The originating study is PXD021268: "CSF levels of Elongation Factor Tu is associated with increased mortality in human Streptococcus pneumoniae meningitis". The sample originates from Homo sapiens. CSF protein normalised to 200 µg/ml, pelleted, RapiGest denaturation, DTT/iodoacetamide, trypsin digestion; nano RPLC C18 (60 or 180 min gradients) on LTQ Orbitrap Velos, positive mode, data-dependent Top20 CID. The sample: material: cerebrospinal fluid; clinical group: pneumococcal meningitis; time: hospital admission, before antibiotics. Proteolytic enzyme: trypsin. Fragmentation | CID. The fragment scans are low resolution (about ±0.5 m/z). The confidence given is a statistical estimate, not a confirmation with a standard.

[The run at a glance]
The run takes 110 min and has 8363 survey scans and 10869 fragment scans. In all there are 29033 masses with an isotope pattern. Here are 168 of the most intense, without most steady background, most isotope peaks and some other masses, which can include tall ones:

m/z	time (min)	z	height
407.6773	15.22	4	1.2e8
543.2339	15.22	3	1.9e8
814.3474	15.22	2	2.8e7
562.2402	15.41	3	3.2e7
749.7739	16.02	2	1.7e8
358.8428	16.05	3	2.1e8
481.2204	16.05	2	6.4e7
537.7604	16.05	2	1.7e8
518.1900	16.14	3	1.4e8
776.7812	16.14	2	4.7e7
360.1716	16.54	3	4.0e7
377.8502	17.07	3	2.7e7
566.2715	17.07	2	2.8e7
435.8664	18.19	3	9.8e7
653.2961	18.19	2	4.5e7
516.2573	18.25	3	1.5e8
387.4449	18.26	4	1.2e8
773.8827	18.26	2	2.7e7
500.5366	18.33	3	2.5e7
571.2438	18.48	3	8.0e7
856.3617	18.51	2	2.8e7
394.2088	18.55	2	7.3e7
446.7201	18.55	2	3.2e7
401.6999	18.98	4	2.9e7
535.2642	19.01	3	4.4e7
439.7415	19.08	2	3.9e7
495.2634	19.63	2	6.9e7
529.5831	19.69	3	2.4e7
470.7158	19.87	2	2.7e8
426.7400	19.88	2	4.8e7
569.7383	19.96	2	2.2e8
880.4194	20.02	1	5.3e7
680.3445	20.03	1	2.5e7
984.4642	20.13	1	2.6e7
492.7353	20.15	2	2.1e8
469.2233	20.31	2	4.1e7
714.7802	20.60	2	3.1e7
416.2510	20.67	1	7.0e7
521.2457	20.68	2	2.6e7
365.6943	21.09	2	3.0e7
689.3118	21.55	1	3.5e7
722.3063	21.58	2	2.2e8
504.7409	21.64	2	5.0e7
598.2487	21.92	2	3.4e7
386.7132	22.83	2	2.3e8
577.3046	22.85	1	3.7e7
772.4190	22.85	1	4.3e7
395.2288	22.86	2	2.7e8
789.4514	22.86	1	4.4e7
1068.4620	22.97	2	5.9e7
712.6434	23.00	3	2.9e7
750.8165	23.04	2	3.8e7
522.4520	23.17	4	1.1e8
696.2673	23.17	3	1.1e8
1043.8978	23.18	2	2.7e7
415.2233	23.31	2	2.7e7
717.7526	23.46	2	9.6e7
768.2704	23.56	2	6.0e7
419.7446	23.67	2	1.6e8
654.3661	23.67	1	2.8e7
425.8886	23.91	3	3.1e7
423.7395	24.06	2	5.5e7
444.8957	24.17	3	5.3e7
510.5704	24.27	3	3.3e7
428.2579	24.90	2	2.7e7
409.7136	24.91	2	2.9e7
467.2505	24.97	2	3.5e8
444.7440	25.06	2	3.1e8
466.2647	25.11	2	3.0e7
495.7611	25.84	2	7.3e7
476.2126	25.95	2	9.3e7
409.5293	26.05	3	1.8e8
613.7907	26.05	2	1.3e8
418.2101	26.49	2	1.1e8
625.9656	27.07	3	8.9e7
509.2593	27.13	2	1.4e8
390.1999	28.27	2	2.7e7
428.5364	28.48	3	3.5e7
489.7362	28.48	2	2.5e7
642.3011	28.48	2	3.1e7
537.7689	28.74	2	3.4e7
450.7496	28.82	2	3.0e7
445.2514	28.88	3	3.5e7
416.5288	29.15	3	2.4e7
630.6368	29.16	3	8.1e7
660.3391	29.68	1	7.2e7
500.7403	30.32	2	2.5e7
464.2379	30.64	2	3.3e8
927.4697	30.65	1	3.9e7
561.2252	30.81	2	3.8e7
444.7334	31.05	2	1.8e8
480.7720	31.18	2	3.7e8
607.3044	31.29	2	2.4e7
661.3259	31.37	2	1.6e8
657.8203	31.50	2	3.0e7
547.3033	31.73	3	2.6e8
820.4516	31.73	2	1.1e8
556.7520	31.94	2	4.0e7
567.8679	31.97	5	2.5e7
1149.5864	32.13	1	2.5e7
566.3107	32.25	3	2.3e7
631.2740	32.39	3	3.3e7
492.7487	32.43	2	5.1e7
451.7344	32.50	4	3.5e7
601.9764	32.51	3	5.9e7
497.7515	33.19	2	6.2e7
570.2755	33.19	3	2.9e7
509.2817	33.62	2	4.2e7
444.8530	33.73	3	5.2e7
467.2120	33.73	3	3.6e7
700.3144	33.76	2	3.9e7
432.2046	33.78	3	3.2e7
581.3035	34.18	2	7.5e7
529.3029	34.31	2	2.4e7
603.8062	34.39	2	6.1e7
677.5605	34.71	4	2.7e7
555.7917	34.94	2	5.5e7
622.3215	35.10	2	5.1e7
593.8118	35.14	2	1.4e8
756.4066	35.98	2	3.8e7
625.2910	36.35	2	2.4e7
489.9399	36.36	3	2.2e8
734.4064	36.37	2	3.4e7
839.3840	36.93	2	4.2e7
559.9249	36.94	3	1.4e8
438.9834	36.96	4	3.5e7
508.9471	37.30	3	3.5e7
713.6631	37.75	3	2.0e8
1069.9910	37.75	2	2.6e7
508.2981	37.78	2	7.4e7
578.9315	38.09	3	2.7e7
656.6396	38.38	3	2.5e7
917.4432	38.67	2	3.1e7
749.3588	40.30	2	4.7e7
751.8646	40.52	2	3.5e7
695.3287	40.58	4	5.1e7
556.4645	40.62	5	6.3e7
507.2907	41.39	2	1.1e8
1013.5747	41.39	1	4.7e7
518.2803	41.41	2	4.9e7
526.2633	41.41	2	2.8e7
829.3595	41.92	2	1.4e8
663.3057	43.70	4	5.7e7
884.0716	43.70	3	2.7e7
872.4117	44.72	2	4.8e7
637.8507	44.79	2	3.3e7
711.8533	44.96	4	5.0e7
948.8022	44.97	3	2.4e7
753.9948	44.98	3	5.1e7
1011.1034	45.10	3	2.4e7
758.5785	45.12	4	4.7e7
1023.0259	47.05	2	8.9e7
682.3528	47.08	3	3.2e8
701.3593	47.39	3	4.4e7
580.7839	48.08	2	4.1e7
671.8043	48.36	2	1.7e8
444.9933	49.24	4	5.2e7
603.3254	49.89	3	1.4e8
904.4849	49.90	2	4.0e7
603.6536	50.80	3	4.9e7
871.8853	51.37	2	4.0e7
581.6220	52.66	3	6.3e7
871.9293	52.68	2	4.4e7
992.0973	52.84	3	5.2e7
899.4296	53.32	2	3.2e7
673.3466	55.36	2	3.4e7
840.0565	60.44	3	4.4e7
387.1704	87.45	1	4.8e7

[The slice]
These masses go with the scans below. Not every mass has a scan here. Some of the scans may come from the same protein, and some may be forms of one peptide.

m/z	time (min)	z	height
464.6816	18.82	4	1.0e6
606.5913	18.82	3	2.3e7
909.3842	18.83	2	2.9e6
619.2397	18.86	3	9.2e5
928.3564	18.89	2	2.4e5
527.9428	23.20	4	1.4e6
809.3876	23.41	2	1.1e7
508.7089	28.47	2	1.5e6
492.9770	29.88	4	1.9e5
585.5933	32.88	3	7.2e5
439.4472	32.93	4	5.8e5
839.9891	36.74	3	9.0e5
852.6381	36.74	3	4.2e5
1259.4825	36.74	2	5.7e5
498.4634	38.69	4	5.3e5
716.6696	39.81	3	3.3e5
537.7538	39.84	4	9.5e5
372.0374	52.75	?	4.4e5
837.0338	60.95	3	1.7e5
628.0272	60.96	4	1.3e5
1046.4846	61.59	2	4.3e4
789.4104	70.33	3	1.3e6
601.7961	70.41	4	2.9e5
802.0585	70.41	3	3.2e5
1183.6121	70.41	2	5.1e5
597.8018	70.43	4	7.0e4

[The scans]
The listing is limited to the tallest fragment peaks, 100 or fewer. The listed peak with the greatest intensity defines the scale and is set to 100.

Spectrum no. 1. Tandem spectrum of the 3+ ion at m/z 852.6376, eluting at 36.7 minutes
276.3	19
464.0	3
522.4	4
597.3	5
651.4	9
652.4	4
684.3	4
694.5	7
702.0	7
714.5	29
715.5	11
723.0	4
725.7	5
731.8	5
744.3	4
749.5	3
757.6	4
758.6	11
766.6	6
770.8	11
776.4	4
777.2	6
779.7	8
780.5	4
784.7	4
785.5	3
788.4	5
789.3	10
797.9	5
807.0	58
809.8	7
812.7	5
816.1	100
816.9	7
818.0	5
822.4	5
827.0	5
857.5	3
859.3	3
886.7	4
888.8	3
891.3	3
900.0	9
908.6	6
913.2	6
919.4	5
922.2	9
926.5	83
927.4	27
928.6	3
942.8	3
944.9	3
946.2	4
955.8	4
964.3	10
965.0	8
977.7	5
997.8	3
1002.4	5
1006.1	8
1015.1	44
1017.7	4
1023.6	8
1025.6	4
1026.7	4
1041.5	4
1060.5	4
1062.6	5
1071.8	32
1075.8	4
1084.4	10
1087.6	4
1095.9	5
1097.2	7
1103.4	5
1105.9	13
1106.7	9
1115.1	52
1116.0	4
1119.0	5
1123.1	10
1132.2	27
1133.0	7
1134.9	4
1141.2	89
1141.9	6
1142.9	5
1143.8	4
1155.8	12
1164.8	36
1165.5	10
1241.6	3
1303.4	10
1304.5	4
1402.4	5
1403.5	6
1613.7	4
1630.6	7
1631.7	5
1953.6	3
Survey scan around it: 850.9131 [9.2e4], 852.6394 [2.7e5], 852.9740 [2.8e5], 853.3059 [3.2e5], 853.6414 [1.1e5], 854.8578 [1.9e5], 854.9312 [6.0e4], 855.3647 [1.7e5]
Hits:
* EVVSLTEAC[Carbamidomethyl]C[Carbamidomethyl]AEGADPDC[Carbamidomethyl]YDTR and a calcium ion in place of two protons (+37.947 Da), position not fixed by the fragments - low
Peak labels: 816.1: b15++, 1141.2: b20++, 926.5: y7+, 807.0: b15-H2O++, 1115.1: y19++, 1015.1: y17++, 1164.8: y20++, 1071.8: y18++, 714.5: y5+, 927.4: y7+ isotope, 1132.2: b20-H2O++, 276.3: y2+, 1105.9: y19-H2O++, 1155.8: y20-H2O++, 758.6: b7+, 715.5: y5+ isotope, 964.3: y16++, 900.0: y15++, 922.2: b17++, 1630.6: b15+, 908.6: y7-H2O+, 1631.7: b15+ isotope

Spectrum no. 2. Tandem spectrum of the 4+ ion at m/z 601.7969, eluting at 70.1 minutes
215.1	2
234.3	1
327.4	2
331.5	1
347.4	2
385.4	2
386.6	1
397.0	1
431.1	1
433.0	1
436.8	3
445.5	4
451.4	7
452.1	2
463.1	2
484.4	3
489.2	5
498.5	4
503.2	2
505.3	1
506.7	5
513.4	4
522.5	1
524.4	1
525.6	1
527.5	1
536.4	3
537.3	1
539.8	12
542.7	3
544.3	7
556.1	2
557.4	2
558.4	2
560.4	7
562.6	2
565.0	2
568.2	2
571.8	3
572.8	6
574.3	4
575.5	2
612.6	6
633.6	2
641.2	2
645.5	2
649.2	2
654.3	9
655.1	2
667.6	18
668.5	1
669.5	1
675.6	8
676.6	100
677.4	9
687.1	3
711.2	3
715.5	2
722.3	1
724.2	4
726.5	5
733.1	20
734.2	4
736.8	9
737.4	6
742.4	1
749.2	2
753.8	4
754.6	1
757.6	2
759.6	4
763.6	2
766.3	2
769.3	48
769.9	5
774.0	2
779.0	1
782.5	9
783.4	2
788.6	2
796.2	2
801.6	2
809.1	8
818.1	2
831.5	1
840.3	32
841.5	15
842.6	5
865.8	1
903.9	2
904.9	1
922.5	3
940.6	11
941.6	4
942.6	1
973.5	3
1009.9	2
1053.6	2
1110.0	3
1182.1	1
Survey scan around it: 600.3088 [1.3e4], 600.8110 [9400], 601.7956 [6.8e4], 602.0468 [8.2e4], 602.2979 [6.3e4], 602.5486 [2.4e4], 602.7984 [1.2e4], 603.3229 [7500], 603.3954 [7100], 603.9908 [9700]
Hits:
* VPTADLEDVLPLAEDITNILSK with a potassium ion in place of a proton (+37.956 Da) (unlocalised) - high
Peak labels: 676.6: y12++, 840.3: y15++, 733.1: y13++, 667.6: y12-H2O++, 841.5: b8+, 940.6: b9+, 782.5: y14++, 675.6: y6+, 809.1: b15++, 842.6: b8+ isotope, 726.5: b7+, 574.3: y5+, 941.6: b9+ isotope, 922.5: b9-H2O+, 484.4: b5+, 557.4: y5-NH3+, 788.6: y7+, 347.4: y3+

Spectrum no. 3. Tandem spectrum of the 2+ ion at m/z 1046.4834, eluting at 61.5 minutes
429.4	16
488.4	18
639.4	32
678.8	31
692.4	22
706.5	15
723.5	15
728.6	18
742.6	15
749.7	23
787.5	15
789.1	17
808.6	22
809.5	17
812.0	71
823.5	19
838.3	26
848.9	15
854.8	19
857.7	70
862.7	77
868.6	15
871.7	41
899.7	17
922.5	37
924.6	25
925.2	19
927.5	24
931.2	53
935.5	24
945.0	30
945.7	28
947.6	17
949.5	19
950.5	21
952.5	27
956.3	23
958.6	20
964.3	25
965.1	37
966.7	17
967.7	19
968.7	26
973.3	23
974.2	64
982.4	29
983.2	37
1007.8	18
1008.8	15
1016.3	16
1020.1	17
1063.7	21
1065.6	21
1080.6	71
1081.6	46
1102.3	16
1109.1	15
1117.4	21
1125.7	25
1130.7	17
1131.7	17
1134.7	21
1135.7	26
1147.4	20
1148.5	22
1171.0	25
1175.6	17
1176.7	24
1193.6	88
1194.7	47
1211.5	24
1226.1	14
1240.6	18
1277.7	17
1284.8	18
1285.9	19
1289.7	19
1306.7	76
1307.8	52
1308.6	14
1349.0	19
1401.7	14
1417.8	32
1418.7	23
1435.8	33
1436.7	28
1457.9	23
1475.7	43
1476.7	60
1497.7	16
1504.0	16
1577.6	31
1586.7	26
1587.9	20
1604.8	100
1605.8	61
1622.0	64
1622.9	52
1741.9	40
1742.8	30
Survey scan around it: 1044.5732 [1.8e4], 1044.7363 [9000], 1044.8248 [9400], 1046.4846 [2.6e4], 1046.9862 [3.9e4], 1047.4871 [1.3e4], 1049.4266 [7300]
Hits:
* EDLIWELLNQAQEHFGK with a sodium ion in place of a proton (+21.982 Da); the site is not settled - high
Peak labels: 1604.8: b13+, 1193.6: y10+, 1306.7: y11+, 1080.6: y9+, 1605.8: b13+ isotope, 1307.8: y11+ isotope, 1194.7: y10+ isotope, 1081.6: y9+ isotope, 1741.9: b14+, 1435.8: y12+, 639.4: y5+, 1742.8: b14+ isotope, 945.0: b15++, 1436.7: y12+ isotope, 838.3: y7+, 924.6: y15++, 949.5: y8-NH3+, 1289.7: y11-NH3+, 488.4: y4+, 1175.6: y10-H2O+

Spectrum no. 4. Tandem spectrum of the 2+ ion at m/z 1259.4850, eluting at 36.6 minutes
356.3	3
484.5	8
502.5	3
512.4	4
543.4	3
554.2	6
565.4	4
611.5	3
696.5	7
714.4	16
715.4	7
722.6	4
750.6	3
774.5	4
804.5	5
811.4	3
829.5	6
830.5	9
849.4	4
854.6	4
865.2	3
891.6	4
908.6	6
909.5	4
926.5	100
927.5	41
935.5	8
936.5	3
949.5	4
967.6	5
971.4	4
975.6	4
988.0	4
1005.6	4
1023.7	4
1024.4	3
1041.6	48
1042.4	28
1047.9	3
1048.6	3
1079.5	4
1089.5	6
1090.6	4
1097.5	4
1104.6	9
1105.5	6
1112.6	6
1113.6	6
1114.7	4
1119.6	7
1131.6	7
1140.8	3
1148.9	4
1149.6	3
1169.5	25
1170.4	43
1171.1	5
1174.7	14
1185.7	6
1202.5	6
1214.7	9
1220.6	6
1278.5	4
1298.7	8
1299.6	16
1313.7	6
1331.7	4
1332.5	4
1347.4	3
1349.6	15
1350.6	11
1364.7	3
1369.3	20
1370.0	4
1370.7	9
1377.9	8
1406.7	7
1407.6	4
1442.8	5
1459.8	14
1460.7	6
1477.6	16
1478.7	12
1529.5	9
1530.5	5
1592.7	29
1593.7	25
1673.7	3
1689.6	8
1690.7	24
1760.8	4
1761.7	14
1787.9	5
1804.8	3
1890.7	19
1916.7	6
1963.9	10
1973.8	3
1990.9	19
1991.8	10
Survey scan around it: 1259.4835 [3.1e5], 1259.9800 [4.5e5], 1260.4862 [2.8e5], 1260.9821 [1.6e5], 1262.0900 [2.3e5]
Hits:
* EVVSLTEAC[Carbamidomethyl]C[Carbamidomethyl]AEGADPDC[Carbamidomethyl]YDTR - very high
Peak labels: 926.5: y7+, 1041.6: y8+, 927.5: y7+ isotope, 1592.7: b15+, 1042.4: y8+ isotope, 1593.7: b15+ isotope, 1169.5: y10+, 1990.9: y17+, 714.4: y5+, 1477.6: b14+, 1349.6: b12+, 1459.8: b14-H2O+, 1478.7: b14+ isotope, 1350.6: b12+ isotope, 1991.8: y17+ isotope, 1529.5: y13+, 1298.7: y11+, 715.4: y5+ isotope, 1406.7: b13+, 1131.6: b10-H2O+, 1202.5: b11-H2O+, 554.2: y4+, 1112.6: y9+, 1460.7: b14-H2O+ isotope, 1220.6: b11+, 1530.5: y13+ isotope, 1407.6: b13+ isotope, 1331.7: b12-H2O+, 1760.8: y15+, 971.4: b9-H2O+, 1332.5: b12-H2O+ isotope, 1804.8: b17+, 1149.6: b10+, 611.5: b6-H2O+, 1973.8: y17-NH3+, 1024.4: y8-NH3+

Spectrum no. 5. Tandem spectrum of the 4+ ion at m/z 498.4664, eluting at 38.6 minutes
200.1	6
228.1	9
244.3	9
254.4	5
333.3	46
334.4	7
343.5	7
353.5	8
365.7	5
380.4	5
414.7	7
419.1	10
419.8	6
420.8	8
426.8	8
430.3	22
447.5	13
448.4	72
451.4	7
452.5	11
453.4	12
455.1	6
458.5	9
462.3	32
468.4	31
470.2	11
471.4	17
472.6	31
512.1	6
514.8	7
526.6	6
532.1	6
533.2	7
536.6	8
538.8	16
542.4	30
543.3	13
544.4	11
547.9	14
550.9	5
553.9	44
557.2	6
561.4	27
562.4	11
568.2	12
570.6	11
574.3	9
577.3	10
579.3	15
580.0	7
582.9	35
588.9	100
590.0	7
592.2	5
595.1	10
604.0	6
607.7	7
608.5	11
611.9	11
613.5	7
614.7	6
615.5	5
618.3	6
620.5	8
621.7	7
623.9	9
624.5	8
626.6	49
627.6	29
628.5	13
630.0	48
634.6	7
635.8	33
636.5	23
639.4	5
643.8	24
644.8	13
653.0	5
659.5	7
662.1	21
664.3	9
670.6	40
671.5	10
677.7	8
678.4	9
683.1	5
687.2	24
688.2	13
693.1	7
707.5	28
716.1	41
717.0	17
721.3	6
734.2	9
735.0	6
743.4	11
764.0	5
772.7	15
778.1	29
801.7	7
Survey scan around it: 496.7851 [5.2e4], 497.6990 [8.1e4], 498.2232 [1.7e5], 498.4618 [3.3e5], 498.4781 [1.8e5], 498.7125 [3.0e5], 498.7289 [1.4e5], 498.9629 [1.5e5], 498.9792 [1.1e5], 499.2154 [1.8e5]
Hits:
* NLNEKDYELLC[Carbamidomethyl]LDGTR with a potassium ion in place of a proton (+37.956 Da); the site is not settled - high
Peak labels: 588.9: y14+++, 448.4: y4+, 626.6: y15+++, 333.3: y3+, 716.1: b11++, 635.8: b10++, 561.4: y5+, 471.4: b4+, 579.3: b9++, 772.7: b12++, 562.4: y5+ isotope, 458.5: b7++

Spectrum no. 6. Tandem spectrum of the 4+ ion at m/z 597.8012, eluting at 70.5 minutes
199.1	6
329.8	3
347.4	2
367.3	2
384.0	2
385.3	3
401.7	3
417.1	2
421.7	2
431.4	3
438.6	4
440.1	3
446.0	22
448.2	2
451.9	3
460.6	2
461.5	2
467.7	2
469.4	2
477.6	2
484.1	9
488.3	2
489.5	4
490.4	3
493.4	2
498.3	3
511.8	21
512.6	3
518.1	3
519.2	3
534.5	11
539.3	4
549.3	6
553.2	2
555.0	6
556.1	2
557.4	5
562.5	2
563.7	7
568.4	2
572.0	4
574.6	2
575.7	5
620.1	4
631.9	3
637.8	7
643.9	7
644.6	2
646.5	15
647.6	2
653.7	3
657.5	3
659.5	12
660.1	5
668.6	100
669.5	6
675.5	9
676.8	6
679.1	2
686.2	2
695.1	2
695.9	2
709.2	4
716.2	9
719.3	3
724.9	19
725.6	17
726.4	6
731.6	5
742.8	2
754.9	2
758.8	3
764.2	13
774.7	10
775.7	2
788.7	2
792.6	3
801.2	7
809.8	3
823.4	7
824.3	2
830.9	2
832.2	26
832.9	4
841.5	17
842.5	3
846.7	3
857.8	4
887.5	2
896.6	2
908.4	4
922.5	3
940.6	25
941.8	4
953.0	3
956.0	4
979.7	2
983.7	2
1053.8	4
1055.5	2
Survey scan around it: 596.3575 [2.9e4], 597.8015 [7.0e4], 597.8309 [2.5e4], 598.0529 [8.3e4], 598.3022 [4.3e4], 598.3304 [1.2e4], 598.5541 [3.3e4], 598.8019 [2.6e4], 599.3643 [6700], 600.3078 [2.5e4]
Relative to scan 2, the neutral mass is about 15.98 Da lighter. The peaks in common include scan 2's b5+, b8+, b9+, y3+, y6+ and y7+. Moved by the same mass, divided by the ion's charge: that scan's y12++ to 668.6, y13++ to 724.9, y14++ to 774.7, y15++ to 832.2.
Hits:
* VPTADLEDVLPLAEDITNILSK and a sodium ion in place of a proton (+21.982 Da), position not fixed by the fragments - high
Peak labels: 668.6: y12++, 832.2: y15++, 940.6: b9+, 724.9: y13++, 841.5: b8+, 774.7: y14++, 675.5: y6+, 716.2: y13-H2O++, 484.1: b5+, 941.8: b9+ isotope, 842.5: b8+ isotope, 347.4: y3+, 788.7: y7+

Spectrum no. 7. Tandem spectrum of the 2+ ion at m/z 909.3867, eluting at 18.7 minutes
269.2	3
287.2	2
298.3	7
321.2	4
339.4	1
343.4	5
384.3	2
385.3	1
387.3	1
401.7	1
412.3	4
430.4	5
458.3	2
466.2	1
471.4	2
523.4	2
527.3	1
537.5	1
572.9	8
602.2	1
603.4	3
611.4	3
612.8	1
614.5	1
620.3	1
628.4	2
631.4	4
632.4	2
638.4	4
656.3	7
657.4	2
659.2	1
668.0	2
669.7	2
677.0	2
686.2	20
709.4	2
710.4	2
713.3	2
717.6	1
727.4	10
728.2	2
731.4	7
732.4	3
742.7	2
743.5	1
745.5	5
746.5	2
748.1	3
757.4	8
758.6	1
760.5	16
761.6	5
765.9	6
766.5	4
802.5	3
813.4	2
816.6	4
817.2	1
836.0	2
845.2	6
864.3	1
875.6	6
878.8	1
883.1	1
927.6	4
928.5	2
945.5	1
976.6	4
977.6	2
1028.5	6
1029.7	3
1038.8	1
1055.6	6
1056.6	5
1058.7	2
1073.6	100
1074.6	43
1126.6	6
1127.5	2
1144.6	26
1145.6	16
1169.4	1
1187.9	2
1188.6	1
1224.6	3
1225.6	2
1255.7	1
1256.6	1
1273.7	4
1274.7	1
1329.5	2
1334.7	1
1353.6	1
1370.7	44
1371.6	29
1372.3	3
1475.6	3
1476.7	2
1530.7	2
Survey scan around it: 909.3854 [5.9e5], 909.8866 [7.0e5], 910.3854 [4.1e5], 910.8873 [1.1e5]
Hits:
* EGTC[Carbamidomethyl]PEAPTDEC[Carbamidomethyl]KPVK - very high
Peak labels: 1073.6: y9+, 1370.7: y12+, 1074.6: y9+ isotope, 1371.6: y12+ isotope, 1144.6: y10+, 686.2: y12++, 1145.6: y10+ isotope, 760.5: y6+, 727.4: b7-H2O+, 572.9: y10++, 656.3: b6-H2O+, 1126.6: y10-H2O+, 765.9: y13++, 875.6: y7+, 1055.6: y9-H2O+, 845.2: y15++, 430.4: b4-H2O+, 745.5: b7+, 761.6: y6+ isotope, 343.4: y3+, 631.4: y5+, 976.6: y8+, 1273.7: y11+, 816.6: y14++, 1475.6: b13+, 657.4: b6-H2O+ isotope, 728.2: b7-H2O+ isotope, 1329.5: b12-H2O+, 746.5: b7+ isotope, 977.6: y8+ isotope, 1127.5: y10-H2O+ isotope, 1476.7: b13+ isotope, 632.4: y5+ isotope, 1274.7: y11+ isotope

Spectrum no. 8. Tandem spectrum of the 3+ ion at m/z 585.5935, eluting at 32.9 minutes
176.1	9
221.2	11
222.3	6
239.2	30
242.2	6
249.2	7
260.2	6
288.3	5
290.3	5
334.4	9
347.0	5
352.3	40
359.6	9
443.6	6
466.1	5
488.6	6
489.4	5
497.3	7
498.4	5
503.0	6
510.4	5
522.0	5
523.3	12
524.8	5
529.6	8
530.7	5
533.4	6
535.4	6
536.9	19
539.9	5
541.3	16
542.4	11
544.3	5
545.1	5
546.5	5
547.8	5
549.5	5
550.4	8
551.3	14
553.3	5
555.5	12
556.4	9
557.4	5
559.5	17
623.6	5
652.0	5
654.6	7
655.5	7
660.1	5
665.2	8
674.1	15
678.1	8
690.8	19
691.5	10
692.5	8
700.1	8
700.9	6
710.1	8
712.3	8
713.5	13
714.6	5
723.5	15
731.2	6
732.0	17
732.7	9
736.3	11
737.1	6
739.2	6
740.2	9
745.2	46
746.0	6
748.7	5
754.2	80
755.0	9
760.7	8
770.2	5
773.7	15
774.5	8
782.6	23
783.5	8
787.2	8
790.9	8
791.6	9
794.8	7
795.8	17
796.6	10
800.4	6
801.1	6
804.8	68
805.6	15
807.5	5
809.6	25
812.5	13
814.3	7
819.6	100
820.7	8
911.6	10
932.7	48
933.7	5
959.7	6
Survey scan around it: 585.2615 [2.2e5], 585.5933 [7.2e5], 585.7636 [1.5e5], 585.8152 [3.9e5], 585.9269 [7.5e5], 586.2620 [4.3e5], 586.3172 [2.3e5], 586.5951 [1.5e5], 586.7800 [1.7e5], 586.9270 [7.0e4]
Hits:
* FTC[Carbamidomethyl]TVTHTDLPSPLK plus a calcium ion in place of two protons (+37.947 Da), site not determined - high
Peak labels: 754.2: y13++, 804.8: b14++ or y14++, 536.9: y14+++, 690.8: b12-H2O++, 541.3: y5+, 674.1: y12++, 551.3: b9++, 523.3: y9++ or y5-H2O+, 221.2: a2+, 249.2: b2+, 260.2: y2+, 807.5: y7+

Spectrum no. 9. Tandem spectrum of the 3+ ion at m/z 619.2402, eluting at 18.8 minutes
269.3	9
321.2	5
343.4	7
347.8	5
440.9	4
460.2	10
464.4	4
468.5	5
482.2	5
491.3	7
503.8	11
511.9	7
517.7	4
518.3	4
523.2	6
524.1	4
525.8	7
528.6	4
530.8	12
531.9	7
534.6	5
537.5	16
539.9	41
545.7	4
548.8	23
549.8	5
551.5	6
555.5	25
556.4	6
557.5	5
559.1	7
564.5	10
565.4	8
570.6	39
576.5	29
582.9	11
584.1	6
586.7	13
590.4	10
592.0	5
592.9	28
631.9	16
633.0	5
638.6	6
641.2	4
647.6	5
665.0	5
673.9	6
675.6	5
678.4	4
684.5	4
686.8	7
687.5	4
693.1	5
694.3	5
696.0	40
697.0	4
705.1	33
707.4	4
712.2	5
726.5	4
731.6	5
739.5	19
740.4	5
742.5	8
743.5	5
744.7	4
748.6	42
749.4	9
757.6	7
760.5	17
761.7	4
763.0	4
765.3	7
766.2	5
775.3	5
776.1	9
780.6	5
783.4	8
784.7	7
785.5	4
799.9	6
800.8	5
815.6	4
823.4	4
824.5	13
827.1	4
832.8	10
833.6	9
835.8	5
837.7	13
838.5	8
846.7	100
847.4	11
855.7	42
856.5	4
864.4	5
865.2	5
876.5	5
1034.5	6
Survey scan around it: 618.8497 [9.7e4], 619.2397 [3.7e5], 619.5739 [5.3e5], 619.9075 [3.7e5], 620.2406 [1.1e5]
Relative to scan 7, this peptide measures about 37.94 Da heavier. Shared peaks include that scan's y6+. Shifted by that mass, divided by the ion's charge: scan 7's b7+ to 783.4, y12++ to 705.1.
Hits:
* EGTC[Carbamidomethyl]PEAPTDEC[Carbamidomethyl]KPVK with a calcium ion in place of two protons (+37.947 Da) (unlocalised) - high
Peak labels: 855.7: b15++, 539.9: b10-H2O++, 696.0: y12-H2O++, 705.1: y12++, 576.5: y15+++, 548.8: b10++, 760.5: y6+, 537.5: y9++, 776.1: y13-H2O++, 783.4: b7+, 712.2: b6+, 761.7: y6+ isotope

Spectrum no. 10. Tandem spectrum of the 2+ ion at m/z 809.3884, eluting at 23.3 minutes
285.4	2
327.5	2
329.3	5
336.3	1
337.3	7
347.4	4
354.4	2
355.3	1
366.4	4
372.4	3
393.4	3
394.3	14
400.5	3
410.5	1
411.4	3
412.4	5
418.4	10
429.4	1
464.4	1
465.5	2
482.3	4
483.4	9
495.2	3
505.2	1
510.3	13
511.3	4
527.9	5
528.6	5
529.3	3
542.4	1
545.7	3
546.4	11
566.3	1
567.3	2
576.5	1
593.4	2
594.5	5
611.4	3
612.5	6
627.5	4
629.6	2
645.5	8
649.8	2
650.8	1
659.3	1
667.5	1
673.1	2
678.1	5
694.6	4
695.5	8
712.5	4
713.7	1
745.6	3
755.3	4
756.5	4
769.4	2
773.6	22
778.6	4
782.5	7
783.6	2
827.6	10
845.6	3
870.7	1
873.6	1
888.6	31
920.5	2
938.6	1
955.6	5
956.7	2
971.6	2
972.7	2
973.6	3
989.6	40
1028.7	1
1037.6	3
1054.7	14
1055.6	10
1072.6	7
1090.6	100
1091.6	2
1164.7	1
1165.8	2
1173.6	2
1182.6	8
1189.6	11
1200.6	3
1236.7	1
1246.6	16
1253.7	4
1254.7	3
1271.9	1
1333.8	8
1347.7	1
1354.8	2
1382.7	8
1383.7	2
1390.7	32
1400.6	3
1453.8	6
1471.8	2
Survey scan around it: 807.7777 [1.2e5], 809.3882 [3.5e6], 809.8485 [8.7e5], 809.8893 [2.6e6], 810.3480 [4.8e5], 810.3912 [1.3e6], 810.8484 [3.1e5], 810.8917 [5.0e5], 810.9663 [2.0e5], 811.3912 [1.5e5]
Hits:
* QVGSGVTTDQVQAEAK - very high
Peak labels: 1090.6: y10+, 989.6: y9+, 1390.7: y14+, 888.6: y8+, 773.6: y7+, 1246.6: y12+, 1054.7: b11-H2O+, 510.3: b6-H2O+, 546.4: y5+, 1189.6: y11+, 418.4: y4+, 827.6: b9-H2O+, 1382.7: b14-H2O+, 645.5: y6+, 1182.6: b12-H2O+, 1333.8: y13+, 612.5: b7-NH3+, 1453.8: b15-H2O+, 329.3: y3-H2O+, 412.4: b5-NH3+, 955.6: b10-H2O+, 756.5: y7-NH3+, 1253.7: b13-H2O+, 627.5: y6-H2O+, 712.5: b8-H2O+, 347.4: y3+, 1200.6: b12+, 411.4: b5-H2O+, 529.3: y5-NH3+, 745.6: y15++, 372.4: b4+, 611.4: b7-H2O+, 845.6: b9+, 1400.6: b14+, 973.6: b10+, 971.6: y9-H2O+, 354.4: b4-H2O+, 285.4: b3+, 1091.6: y10+ isotope, 713.7: b8-H2O+ isotope

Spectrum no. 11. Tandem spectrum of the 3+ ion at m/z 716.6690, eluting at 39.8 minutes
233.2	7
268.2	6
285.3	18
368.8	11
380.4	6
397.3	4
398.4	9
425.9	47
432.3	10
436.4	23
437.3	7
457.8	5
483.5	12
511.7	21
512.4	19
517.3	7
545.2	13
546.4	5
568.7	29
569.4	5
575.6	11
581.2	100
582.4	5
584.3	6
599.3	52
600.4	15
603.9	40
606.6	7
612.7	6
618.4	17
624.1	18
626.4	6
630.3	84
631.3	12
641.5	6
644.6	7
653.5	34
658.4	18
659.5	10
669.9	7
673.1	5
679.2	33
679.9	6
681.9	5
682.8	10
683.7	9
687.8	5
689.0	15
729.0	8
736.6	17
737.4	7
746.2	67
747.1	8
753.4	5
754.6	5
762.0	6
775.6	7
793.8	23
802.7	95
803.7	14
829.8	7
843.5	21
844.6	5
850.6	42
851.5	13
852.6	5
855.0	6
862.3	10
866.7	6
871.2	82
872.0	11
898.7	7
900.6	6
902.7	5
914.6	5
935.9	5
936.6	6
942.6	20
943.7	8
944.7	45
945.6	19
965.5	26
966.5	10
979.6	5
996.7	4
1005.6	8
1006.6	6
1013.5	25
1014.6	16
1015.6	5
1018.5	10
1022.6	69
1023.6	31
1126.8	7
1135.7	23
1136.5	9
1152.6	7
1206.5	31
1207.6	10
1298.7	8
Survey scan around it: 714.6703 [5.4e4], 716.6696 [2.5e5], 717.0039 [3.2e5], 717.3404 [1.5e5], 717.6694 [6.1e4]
Hits:
* IFFHLNAVALGDGGHYTC[Carbamidomethyl]R - very high
Peak labels: 581.2: y16+++, 802.7: y15++, 630.3: y17+++, 871.2: y16++, 1022.6: y9+, 746.2: y14++, 599.3: y4+, 425.9: y7++, 944.7: y17++, 850.6: y7+, 603.9: y11++, 653.5: y12++, 1023.6: y9+ isotope, 1206.5: y11+, 568.7: y10++, 965.5: y8+, 1013.5: b9+, 436.4: y3+, 1135.7: y10+, 511.7: y9++ or b15-H2O+++, 843.5: b7+, 942.6: b8+, 658.4: b5+, 736.6: y5+, 1014.6: b9+ isotope, 600.4: y4+ isotope, 689.0: y13++, 545.2: b4+, 851.5: y7+ isotope, 483.5: y8++, 368.8: y5++, 966.5: y8+ isotope, 659.5: b5+ isotope, 1207.6: y11+ isotope, 1136.5: y10+ isotope, 943.7: b8+ isotope, 1298.7: b12+, 737.4: y5+ isotope, 233.2: a2+, 1126.8: b10+, 437.3: y3+ isotope, 380.4: a3+, 844.6: b7+ isotope

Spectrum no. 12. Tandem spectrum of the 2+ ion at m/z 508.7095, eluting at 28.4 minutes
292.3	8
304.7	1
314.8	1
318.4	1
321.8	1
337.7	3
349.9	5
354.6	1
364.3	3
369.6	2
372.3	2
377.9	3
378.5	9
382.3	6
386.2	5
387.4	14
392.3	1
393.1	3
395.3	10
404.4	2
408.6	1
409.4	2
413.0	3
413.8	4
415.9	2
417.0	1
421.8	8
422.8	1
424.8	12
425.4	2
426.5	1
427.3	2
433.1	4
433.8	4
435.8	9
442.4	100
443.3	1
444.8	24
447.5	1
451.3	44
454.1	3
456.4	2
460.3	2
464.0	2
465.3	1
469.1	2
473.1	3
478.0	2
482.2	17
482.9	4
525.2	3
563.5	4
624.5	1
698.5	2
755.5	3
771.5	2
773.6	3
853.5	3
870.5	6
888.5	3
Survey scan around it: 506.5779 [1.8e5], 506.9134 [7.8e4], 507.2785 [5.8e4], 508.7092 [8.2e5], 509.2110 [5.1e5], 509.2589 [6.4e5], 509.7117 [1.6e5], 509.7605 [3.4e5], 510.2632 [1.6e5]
Hits:
* DGAGDVAFVK plus a calcium ion in place of two protons (+37.947 Da), site not determined - high
Peak labels: 442.4: y9-H2O++, 451.3: y9++, 387.4: y7++, 378.5: y7-H2O++, 870.5: b9+, 563.5: y5+, 773.6: y7+, 755.5: y7-H2O+, 525.2: a6+, 454.1: b5+

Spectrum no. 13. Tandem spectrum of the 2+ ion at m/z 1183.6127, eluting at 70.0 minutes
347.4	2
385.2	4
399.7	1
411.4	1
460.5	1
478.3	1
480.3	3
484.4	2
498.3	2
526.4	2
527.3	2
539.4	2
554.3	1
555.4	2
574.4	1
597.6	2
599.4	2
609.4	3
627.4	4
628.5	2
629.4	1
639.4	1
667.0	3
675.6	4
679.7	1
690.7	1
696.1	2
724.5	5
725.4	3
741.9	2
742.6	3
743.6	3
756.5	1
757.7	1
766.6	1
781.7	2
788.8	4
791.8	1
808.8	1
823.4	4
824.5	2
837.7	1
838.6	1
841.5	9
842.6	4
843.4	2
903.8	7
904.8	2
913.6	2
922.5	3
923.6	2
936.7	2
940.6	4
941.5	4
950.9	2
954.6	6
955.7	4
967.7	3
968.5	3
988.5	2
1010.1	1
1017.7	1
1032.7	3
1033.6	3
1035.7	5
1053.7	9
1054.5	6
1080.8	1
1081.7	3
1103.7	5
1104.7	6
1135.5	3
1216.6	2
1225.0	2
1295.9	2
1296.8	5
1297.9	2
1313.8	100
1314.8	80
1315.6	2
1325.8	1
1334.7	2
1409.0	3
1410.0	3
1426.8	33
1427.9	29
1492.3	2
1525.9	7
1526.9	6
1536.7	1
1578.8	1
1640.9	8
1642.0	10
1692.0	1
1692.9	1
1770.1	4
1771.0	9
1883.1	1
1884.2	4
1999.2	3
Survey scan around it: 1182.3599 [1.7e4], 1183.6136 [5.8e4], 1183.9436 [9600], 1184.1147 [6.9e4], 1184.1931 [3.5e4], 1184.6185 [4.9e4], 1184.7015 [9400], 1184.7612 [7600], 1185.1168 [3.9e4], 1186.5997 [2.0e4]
Against scan 6, this peptide measures about 21.96 Da lighter. Shared peaks include scan 6's b8+, b9+, y6+ and y7+.
Hits:
* VPTADLEDVLPLAEDITNILSK - very high
Peak labels: 1313.8: y12+, 1314.8: y12+ isotope, 1426.8: y13+, 1427.9: y13+ isotope, 1642.0: y15+ isotope, 1053.7: b10+, 841.5: b8+, 1640.9: y15+, 903.8: y8+, 1525.9: y14+, 1526.9: y14+ isotope, 1054.5: b10+ isotope, 1103.7: y10+, 1296.8: y12-NH3+, 1035.7: b10-H2O+, 788.8: y7+, 842.6: b8+ isotope, 675.6: y6+, 940.6: b9+, 823.4: b8-H2O+, 1770.1: y16+, 1410.0: y13-NH3+, 1032.7: y9+, 1409.0: y13-H2O+, 922.5: b9-H2O+, 824.5: b8-H2O+ isotope, 1334.7: b13+, 904.8: y8+ isotope, 1295.9: y12-H2O+, 1297.9: y12-NH3+ isotope

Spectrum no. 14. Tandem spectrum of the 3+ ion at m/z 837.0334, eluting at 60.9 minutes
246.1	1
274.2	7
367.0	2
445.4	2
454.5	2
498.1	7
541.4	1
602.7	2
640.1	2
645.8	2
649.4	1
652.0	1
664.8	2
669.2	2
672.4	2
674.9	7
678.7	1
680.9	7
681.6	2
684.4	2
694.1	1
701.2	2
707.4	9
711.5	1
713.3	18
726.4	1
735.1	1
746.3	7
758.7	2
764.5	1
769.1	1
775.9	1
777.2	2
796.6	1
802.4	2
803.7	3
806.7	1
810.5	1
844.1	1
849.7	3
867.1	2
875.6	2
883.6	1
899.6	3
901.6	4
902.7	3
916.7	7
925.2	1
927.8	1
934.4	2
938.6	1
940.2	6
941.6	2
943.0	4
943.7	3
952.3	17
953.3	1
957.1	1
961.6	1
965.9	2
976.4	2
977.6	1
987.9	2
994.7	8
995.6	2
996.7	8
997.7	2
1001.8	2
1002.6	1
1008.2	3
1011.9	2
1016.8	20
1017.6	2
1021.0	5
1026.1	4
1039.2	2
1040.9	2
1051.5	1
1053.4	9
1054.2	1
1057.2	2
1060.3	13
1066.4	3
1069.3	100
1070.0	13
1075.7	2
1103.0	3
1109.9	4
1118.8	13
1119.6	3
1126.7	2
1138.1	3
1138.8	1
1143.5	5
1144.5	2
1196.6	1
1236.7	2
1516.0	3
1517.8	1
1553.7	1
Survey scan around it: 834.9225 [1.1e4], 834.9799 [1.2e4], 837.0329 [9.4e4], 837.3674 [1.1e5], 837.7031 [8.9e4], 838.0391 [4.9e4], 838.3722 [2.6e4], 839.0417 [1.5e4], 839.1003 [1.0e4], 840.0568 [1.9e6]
Hits:
* SWVPHTFESELSDPVELLVAES plus a calcium ion in place of two protons (+37.947 Da), site not determined - high
Peak labels: 1069.3: y19++, 1118.8: y20++, 1060.3: y19-H2O++, 1053.4: b18++, 996.7: b17++, 994.7: y9+, 274.2: b2+, 940.2: b16++, 1103.0: b19++, 1138.1: b20++, 995.6: y9+ isotope

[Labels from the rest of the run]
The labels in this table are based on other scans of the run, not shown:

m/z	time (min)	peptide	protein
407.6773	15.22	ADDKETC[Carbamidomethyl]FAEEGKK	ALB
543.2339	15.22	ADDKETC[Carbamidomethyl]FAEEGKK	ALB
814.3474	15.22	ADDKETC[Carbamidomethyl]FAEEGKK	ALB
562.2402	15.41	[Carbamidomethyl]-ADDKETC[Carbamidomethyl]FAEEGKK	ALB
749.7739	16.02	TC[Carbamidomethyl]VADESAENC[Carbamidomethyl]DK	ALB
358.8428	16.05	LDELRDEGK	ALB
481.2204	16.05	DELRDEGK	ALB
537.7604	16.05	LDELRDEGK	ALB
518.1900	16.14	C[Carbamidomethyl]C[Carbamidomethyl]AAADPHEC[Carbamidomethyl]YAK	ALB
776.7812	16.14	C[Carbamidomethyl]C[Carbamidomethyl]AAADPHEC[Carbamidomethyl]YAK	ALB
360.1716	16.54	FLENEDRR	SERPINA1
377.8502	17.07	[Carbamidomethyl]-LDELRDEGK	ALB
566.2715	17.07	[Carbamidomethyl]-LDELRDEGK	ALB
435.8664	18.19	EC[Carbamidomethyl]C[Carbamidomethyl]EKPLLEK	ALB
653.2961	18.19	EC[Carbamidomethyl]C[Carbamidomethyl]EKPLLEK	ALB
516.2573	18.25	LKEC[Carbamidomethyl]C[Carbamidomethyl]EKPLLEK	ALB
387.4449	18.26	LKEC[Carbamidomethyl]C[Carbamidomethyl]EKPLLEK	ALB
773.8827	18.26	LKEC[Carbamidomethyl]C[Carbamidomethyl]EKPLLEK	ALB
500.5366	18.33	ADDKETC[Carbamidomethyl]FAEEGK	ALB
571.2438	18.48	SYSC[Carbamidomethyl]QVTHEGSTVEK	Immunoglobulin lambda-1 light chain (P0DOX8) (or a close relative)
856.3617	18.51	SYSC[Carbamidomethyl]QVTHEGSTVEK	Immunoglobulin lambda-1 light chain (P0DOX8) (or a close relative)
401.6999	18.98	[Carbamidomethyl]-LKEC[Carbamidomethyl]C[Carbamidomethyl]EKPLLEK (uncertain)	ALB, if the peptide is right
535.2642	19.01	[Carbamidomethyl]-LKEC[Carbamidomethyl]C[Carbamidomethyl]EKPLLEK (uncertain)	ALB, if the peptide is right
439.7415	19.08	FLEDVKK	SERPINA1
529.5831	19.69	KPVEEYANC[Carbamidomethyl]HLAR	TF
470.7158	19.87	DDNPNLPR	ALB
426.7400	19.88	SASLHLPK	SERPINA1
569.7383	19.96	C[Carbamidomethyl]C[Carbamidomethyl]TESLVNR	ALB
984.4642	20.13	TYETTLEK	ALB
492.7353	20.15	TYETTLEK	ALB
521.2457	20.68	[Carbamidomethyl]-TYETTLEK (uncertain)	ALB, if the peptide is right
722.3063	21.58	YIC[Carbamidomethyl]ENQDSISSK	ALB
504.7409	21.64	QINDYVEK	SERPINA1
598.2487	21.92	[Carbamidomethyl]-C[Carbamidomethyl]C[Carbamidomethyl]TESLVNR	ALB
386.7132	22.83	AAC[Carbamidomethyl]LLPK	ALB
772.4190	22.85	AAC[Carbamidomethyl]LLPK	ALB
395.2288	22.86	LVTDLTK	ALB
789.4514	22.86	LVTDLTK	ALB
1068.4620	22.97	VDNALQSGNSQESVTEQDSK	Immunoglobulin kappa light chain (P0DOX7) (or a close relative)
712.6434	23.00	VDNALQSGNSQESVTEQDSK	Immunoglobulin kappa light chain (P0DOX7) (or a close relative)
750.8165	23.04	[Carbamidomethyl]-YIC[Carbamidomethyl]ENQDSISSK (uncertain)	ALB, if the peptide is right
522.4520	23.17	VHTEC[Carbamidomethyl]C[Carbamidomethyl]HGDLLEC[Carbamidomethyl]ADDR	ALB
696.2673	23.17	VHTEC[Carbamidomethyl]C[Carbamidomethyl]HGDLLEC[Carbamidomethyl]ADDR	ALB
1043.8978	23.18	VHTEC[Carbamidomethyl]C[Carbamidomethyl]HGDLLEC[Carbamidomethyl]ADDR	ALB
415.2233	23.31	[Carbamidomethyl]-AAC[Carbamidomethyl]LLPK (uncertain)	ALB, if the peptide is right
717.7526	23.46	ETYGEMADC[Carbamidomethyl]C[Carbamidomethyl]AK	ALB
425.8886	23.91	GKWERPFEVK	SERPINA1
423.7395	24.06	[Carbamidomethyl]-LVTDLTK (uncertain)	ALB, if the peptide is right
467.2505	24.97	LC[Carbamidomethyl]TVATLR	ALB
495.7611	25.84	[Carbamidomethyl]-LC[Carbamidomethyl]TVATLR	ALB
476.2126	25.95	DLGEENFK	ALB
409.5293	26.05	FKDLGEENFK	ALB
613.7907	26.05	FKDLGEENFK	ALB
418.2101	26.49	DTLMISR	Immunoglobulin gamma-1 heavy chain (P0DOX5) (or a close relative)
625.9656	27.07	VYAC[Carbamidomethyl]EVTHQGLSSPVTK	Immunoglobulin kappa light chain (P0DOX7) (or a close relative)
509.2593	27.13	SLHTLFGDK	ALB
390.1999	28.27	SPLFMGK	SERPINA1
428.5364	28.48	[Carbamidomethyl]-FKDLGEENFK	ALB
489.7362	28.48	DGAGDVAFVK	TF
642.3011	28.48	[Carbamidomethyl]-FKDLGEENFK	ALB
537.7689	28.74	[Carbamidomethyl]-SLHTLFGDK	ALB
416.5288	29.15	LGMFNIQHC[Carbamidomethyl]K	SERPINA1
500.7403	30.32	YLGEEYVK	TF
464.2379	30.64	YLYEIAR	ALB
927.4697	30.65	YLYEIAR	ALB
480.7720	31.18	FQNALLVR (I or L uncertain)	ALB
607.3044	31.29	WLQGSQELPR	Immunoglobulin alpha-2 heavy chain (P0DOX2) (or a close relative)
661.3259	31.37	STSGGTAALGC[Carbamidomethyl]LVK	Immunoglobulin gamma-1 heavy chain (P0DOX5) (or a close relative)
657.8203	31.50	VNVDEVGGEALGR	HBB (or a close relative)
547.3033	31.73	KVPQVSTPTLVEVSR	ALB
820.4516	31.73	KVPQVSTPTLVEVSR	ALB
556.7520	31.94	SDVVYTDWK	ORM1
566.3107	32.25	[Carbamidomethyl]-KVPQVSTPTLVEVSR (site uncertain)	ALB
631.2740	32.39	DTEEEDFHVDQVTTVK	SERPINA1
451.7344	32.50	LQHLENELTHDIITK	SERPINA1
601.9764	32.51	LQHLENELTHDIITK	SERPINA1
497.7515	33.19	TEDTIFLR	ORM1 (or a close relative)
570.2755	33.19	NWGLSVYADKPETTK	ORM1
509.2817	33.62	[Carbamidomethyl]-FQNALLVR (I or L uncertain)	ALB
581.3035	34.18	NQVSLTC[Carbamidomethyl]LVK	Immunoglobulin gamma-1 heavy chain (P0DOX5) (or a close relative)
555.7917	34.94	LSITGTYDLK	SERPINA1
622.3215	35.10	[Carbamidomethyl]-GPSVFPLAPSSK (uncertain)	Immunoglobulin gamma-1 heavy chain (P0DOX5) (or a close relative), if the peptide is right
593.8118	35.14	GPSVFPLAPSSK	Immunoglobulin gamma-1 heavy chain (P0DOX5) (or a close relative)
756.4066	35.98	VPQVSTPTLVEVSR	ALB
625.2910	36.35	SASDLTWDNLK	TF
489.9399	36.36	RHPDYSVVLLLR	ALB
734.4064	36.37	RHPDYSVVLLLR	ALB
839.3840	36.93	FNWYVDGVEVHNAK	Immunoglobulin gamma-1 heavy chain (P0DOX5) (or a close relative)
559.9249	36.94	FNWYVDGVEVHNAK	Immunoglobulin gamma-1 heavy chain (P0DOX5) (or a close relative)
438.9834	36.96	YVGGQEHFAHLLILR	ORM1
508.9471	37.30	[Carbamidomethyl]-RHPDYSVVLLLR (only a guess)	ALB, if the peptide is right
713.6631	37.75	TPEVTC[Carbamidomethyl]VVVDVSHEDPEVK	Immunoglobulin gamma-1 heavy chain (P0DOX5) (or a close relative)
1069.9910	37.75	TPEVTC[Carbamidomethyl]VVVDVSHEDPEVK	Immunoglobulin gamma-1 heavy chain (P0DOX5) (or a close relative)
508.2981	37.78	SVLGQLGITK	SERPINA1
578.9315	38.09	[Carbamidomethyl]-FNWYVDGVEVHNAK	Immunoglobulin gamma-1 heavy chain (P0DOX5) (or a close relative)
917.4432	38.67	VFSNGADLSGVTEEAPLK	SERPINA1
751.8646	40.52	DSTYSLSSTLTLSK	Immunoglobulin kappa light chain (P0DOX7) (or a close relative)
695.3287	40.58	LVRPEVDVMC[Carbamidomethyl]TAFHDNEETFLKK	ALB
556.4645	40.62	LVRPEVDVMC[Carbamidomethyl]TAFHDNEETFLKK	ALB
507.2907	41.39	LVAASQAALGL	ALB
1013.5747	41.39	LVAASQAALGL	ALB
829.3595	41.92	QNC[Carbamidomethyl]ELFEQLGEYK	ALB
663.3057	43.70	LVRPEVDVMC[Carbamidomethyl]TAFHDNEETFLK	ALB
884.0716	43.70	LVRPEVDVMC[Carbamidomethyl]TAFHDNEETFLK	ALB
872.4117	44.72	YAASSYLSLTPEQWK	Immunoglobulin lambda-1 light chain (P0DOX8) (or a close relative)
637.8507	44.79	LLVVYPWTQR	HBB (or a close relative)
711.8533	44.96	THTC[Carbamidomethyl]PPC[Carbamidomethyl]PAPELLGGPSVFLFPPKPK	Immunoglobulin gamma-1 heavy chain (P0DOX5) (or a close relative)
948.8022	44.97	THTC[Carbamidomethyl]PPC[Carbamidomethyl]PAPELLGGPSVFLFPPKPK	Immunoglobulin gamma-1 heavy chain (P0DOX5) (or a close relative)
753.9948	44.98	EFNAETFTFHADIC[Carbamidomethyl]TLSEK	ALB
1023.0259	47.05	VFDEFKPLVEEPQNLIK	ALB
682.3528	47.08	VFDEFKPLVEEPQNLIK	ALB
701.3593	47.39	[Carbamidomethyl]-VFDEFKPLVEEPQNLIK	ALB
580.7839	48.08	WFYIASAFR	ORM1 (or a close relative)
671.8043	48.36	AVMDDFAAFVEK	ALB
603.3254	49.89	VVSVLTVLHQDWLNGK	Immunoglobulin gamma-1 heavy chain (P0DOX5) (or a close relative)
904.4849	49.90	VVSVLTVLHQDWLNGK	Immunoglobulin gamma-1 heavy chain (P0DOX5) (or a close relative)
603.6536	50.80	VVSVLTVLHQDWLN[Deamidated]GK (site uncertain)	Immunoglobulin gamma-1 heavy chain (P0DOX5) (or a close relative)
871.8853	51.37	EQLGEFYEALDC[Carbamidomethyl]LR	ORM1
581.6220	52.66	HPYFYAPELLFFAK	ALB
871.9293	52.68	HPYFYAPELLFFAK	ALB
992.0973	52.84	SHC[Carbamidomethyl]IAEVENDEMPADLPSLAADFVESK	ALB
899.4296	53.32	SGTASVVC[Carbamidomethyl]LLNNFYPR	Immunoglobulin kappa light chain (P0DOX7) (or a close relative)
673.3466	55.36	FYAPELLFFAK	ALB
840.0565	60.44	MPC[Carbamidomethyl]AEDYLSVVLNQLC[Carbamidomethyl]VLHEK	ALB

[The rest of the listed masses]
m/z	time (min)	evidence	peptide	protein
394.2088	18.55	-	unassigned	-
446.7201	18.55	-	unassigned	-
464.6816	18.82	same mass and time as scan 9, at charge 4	EGTC[Carbamidomethyl]PEAPTDEC[Carbamidomethyl]KPVK with a calcium ion in place of two protons (+37.947 Da) (unlocalised)	TF
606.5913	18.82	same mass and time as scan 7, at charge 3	EGTC[Carbamidomethyl]PEAPTDEC[Carbamidomethyl]KPVK	TF
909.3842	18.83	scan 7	EGTC[Carbamidomethyl]PEAPTDEC[Carbamidomethyl]KPVK	TF
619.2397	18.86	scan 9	EGTC[Carbamidomethyl]PEAPTDEC[Carbamidomethyl]KPVK plus a calcium ion in place of two protons (+37.947 Da), site not determined	TF
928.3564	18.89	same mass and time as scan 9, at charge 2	EGTC[Carbamidomethyl]PEAPTDEC[Carbamidomethyl]KPVK with a calcium ion in place of two protons (+37.947 Da); the site is not settled	TF
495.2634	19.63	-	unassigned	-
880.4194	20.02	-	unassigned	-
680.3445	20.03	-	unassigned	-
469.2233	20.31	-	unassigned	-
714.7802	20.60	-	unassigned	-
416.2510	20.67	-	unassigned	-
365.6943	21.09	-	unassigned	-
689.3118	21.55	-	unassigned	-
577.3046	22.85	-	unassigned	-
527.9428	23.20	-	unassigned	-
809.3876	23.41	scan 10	QVGSGVTTDQVQAEAK	IGHM (or a close relative)
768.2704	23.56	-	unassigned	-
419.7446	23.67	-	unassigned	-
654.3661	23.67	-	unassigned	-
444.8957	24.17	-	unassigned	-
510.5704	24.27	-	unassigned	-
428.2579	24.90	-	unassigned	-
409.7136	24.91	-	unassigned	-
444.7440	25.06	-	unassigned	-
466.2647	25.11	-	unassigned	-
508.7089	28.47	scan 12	DGAGDVAFVK, carrying a calcium ion in place of two protons (+37.947 Da) at an undetermined site	TF
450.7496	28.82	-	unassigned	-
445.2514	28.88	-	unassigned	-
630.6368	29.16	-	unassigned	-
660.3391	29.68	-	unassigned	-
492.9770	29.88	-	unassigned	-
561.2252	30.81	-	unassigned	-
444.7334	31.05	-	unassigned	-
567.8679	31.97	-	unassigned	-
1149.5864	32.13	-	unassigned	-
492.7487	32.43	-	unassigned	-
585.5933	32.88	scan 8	FTC[Carbamidomethyl]TVTHTDLPSPLK + a calcium ion in place of two protons (+37.947 Da) (site open)	IGHM (or a close relative)
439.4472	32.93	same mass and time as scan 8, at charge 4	FTC[Carbamidomethyl]TVTHTDLPSPLK and a calcium ion in place of two protons (+37.947 Da), position not fixed by the fragments	IGHM (or a close relative)
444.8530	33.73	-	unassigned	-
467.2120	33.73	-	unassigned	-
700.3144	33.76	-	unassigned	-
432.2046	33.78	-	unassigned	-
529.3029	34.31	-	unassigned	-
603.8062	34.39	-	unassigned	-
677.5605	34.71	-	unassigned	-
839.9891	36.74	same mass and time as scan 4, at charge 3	EVVSLTEAC[Carbamidomethyl]C[Carbamidomethyl]AEGADPDC[Carbamidomethyl]YDTR	GC
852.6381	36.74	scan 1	EVVSLTEAC[Carbamidomethyl]C[Carbamidomethyl]AEGADPDC[Carbamidomethyl]YDTR with a calcium ion in place of two protons (+37.947 Da) (unlocalised) (only a guess)	GC, if the peptide is right
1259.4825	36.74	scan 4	EVVSLTEAC[Carbamidomethyl]C[Carbamidomethyl]AEGADPDC[Carbamidomethyl]YDTR	GC
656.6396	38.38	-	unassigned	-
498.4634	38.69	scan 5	NLNEKDYELLC[Carbamidomethyl]LDGTR plus a potassium ion in place of a proton (+37.956 Da), site not determined	TF
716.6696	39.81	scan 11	IFFHLNAVALGDGGHYTC[Carbamidomethyl]R	A1BG
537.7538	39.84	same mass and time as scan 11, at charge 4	IFFHLNAVALGDGGHYTC[Carbamidomethyl]R	A1BG
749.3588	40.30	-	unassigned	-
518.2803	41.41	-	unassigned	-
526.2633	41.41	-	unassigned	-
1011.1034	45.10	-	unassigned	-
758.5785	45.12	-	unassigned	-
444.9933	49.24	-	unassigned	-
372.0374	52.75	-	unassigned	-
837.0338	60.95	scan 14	SWVPHTFESELSDPVELLVAES with a calcium ion in place of two protons (+37.947 Da) (unlocalised)	A1BG
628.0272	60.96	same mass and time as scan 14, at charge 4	SWVPHTFESELSDPVELLVAES with a calcium ion in place of two protons (+37.947 Da) (unlocalised)	A1BG
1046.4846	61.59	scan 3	EDLIWELLNQAQEHFGK with a sodium ion in place of a proton (+21.982 Da); the site is not settled	TF
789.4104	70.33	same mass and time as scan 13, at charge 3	VPTADLEDVLPLAEDITNILSK	GC
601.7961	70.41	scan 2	VPTADLEDVLPLAEDITNILSK with a potassium ion in place of a proton (+37.956 Da); the site is not settled	GC
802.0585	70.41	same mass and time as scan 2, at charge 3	VPTADLEDVLPLAEDITNILSK plus a potassium ion in place of a proton (+37.956 Da), site not determined	GC
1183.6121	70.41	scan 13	VPTADLEDVLPLAEDITNILSK	GC
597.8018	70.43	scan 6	VPTADLEDVLPLAEDITNILSK plus a sodium ion in place of a proton (+21.982 Da), site not determined	GC
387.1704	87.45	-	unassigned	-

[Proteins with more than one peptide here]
- Scans 2, 4, 6 and 13: 2 peptides of Vitamin D-binding protein (GC, P02774). These scans cover residues 66-87 and 243-264 of its 474 residues. Scan 1 may belong here too.
- Scans 3, 5, 7, 9 and 12: 4 peptides of Serotransferrin (TF, P02787). These scans cover residues 216-225, 279-295, 347-362 and 572-587 of its 698 residues.
- Scans 8 and 10: 2 peptides of Immunoglobulin heavy constant mu (IGHM, P01871). These scans cover residues 154-169 and 301-315 of its 474 residues. Each could also come from a close relative.
- Scans 11 and 14: 2 peptides of Alpha-1B-glycoprotein (A1BG, P04217). These scans cover residues 262-280 and 474-495 of its 495 residues.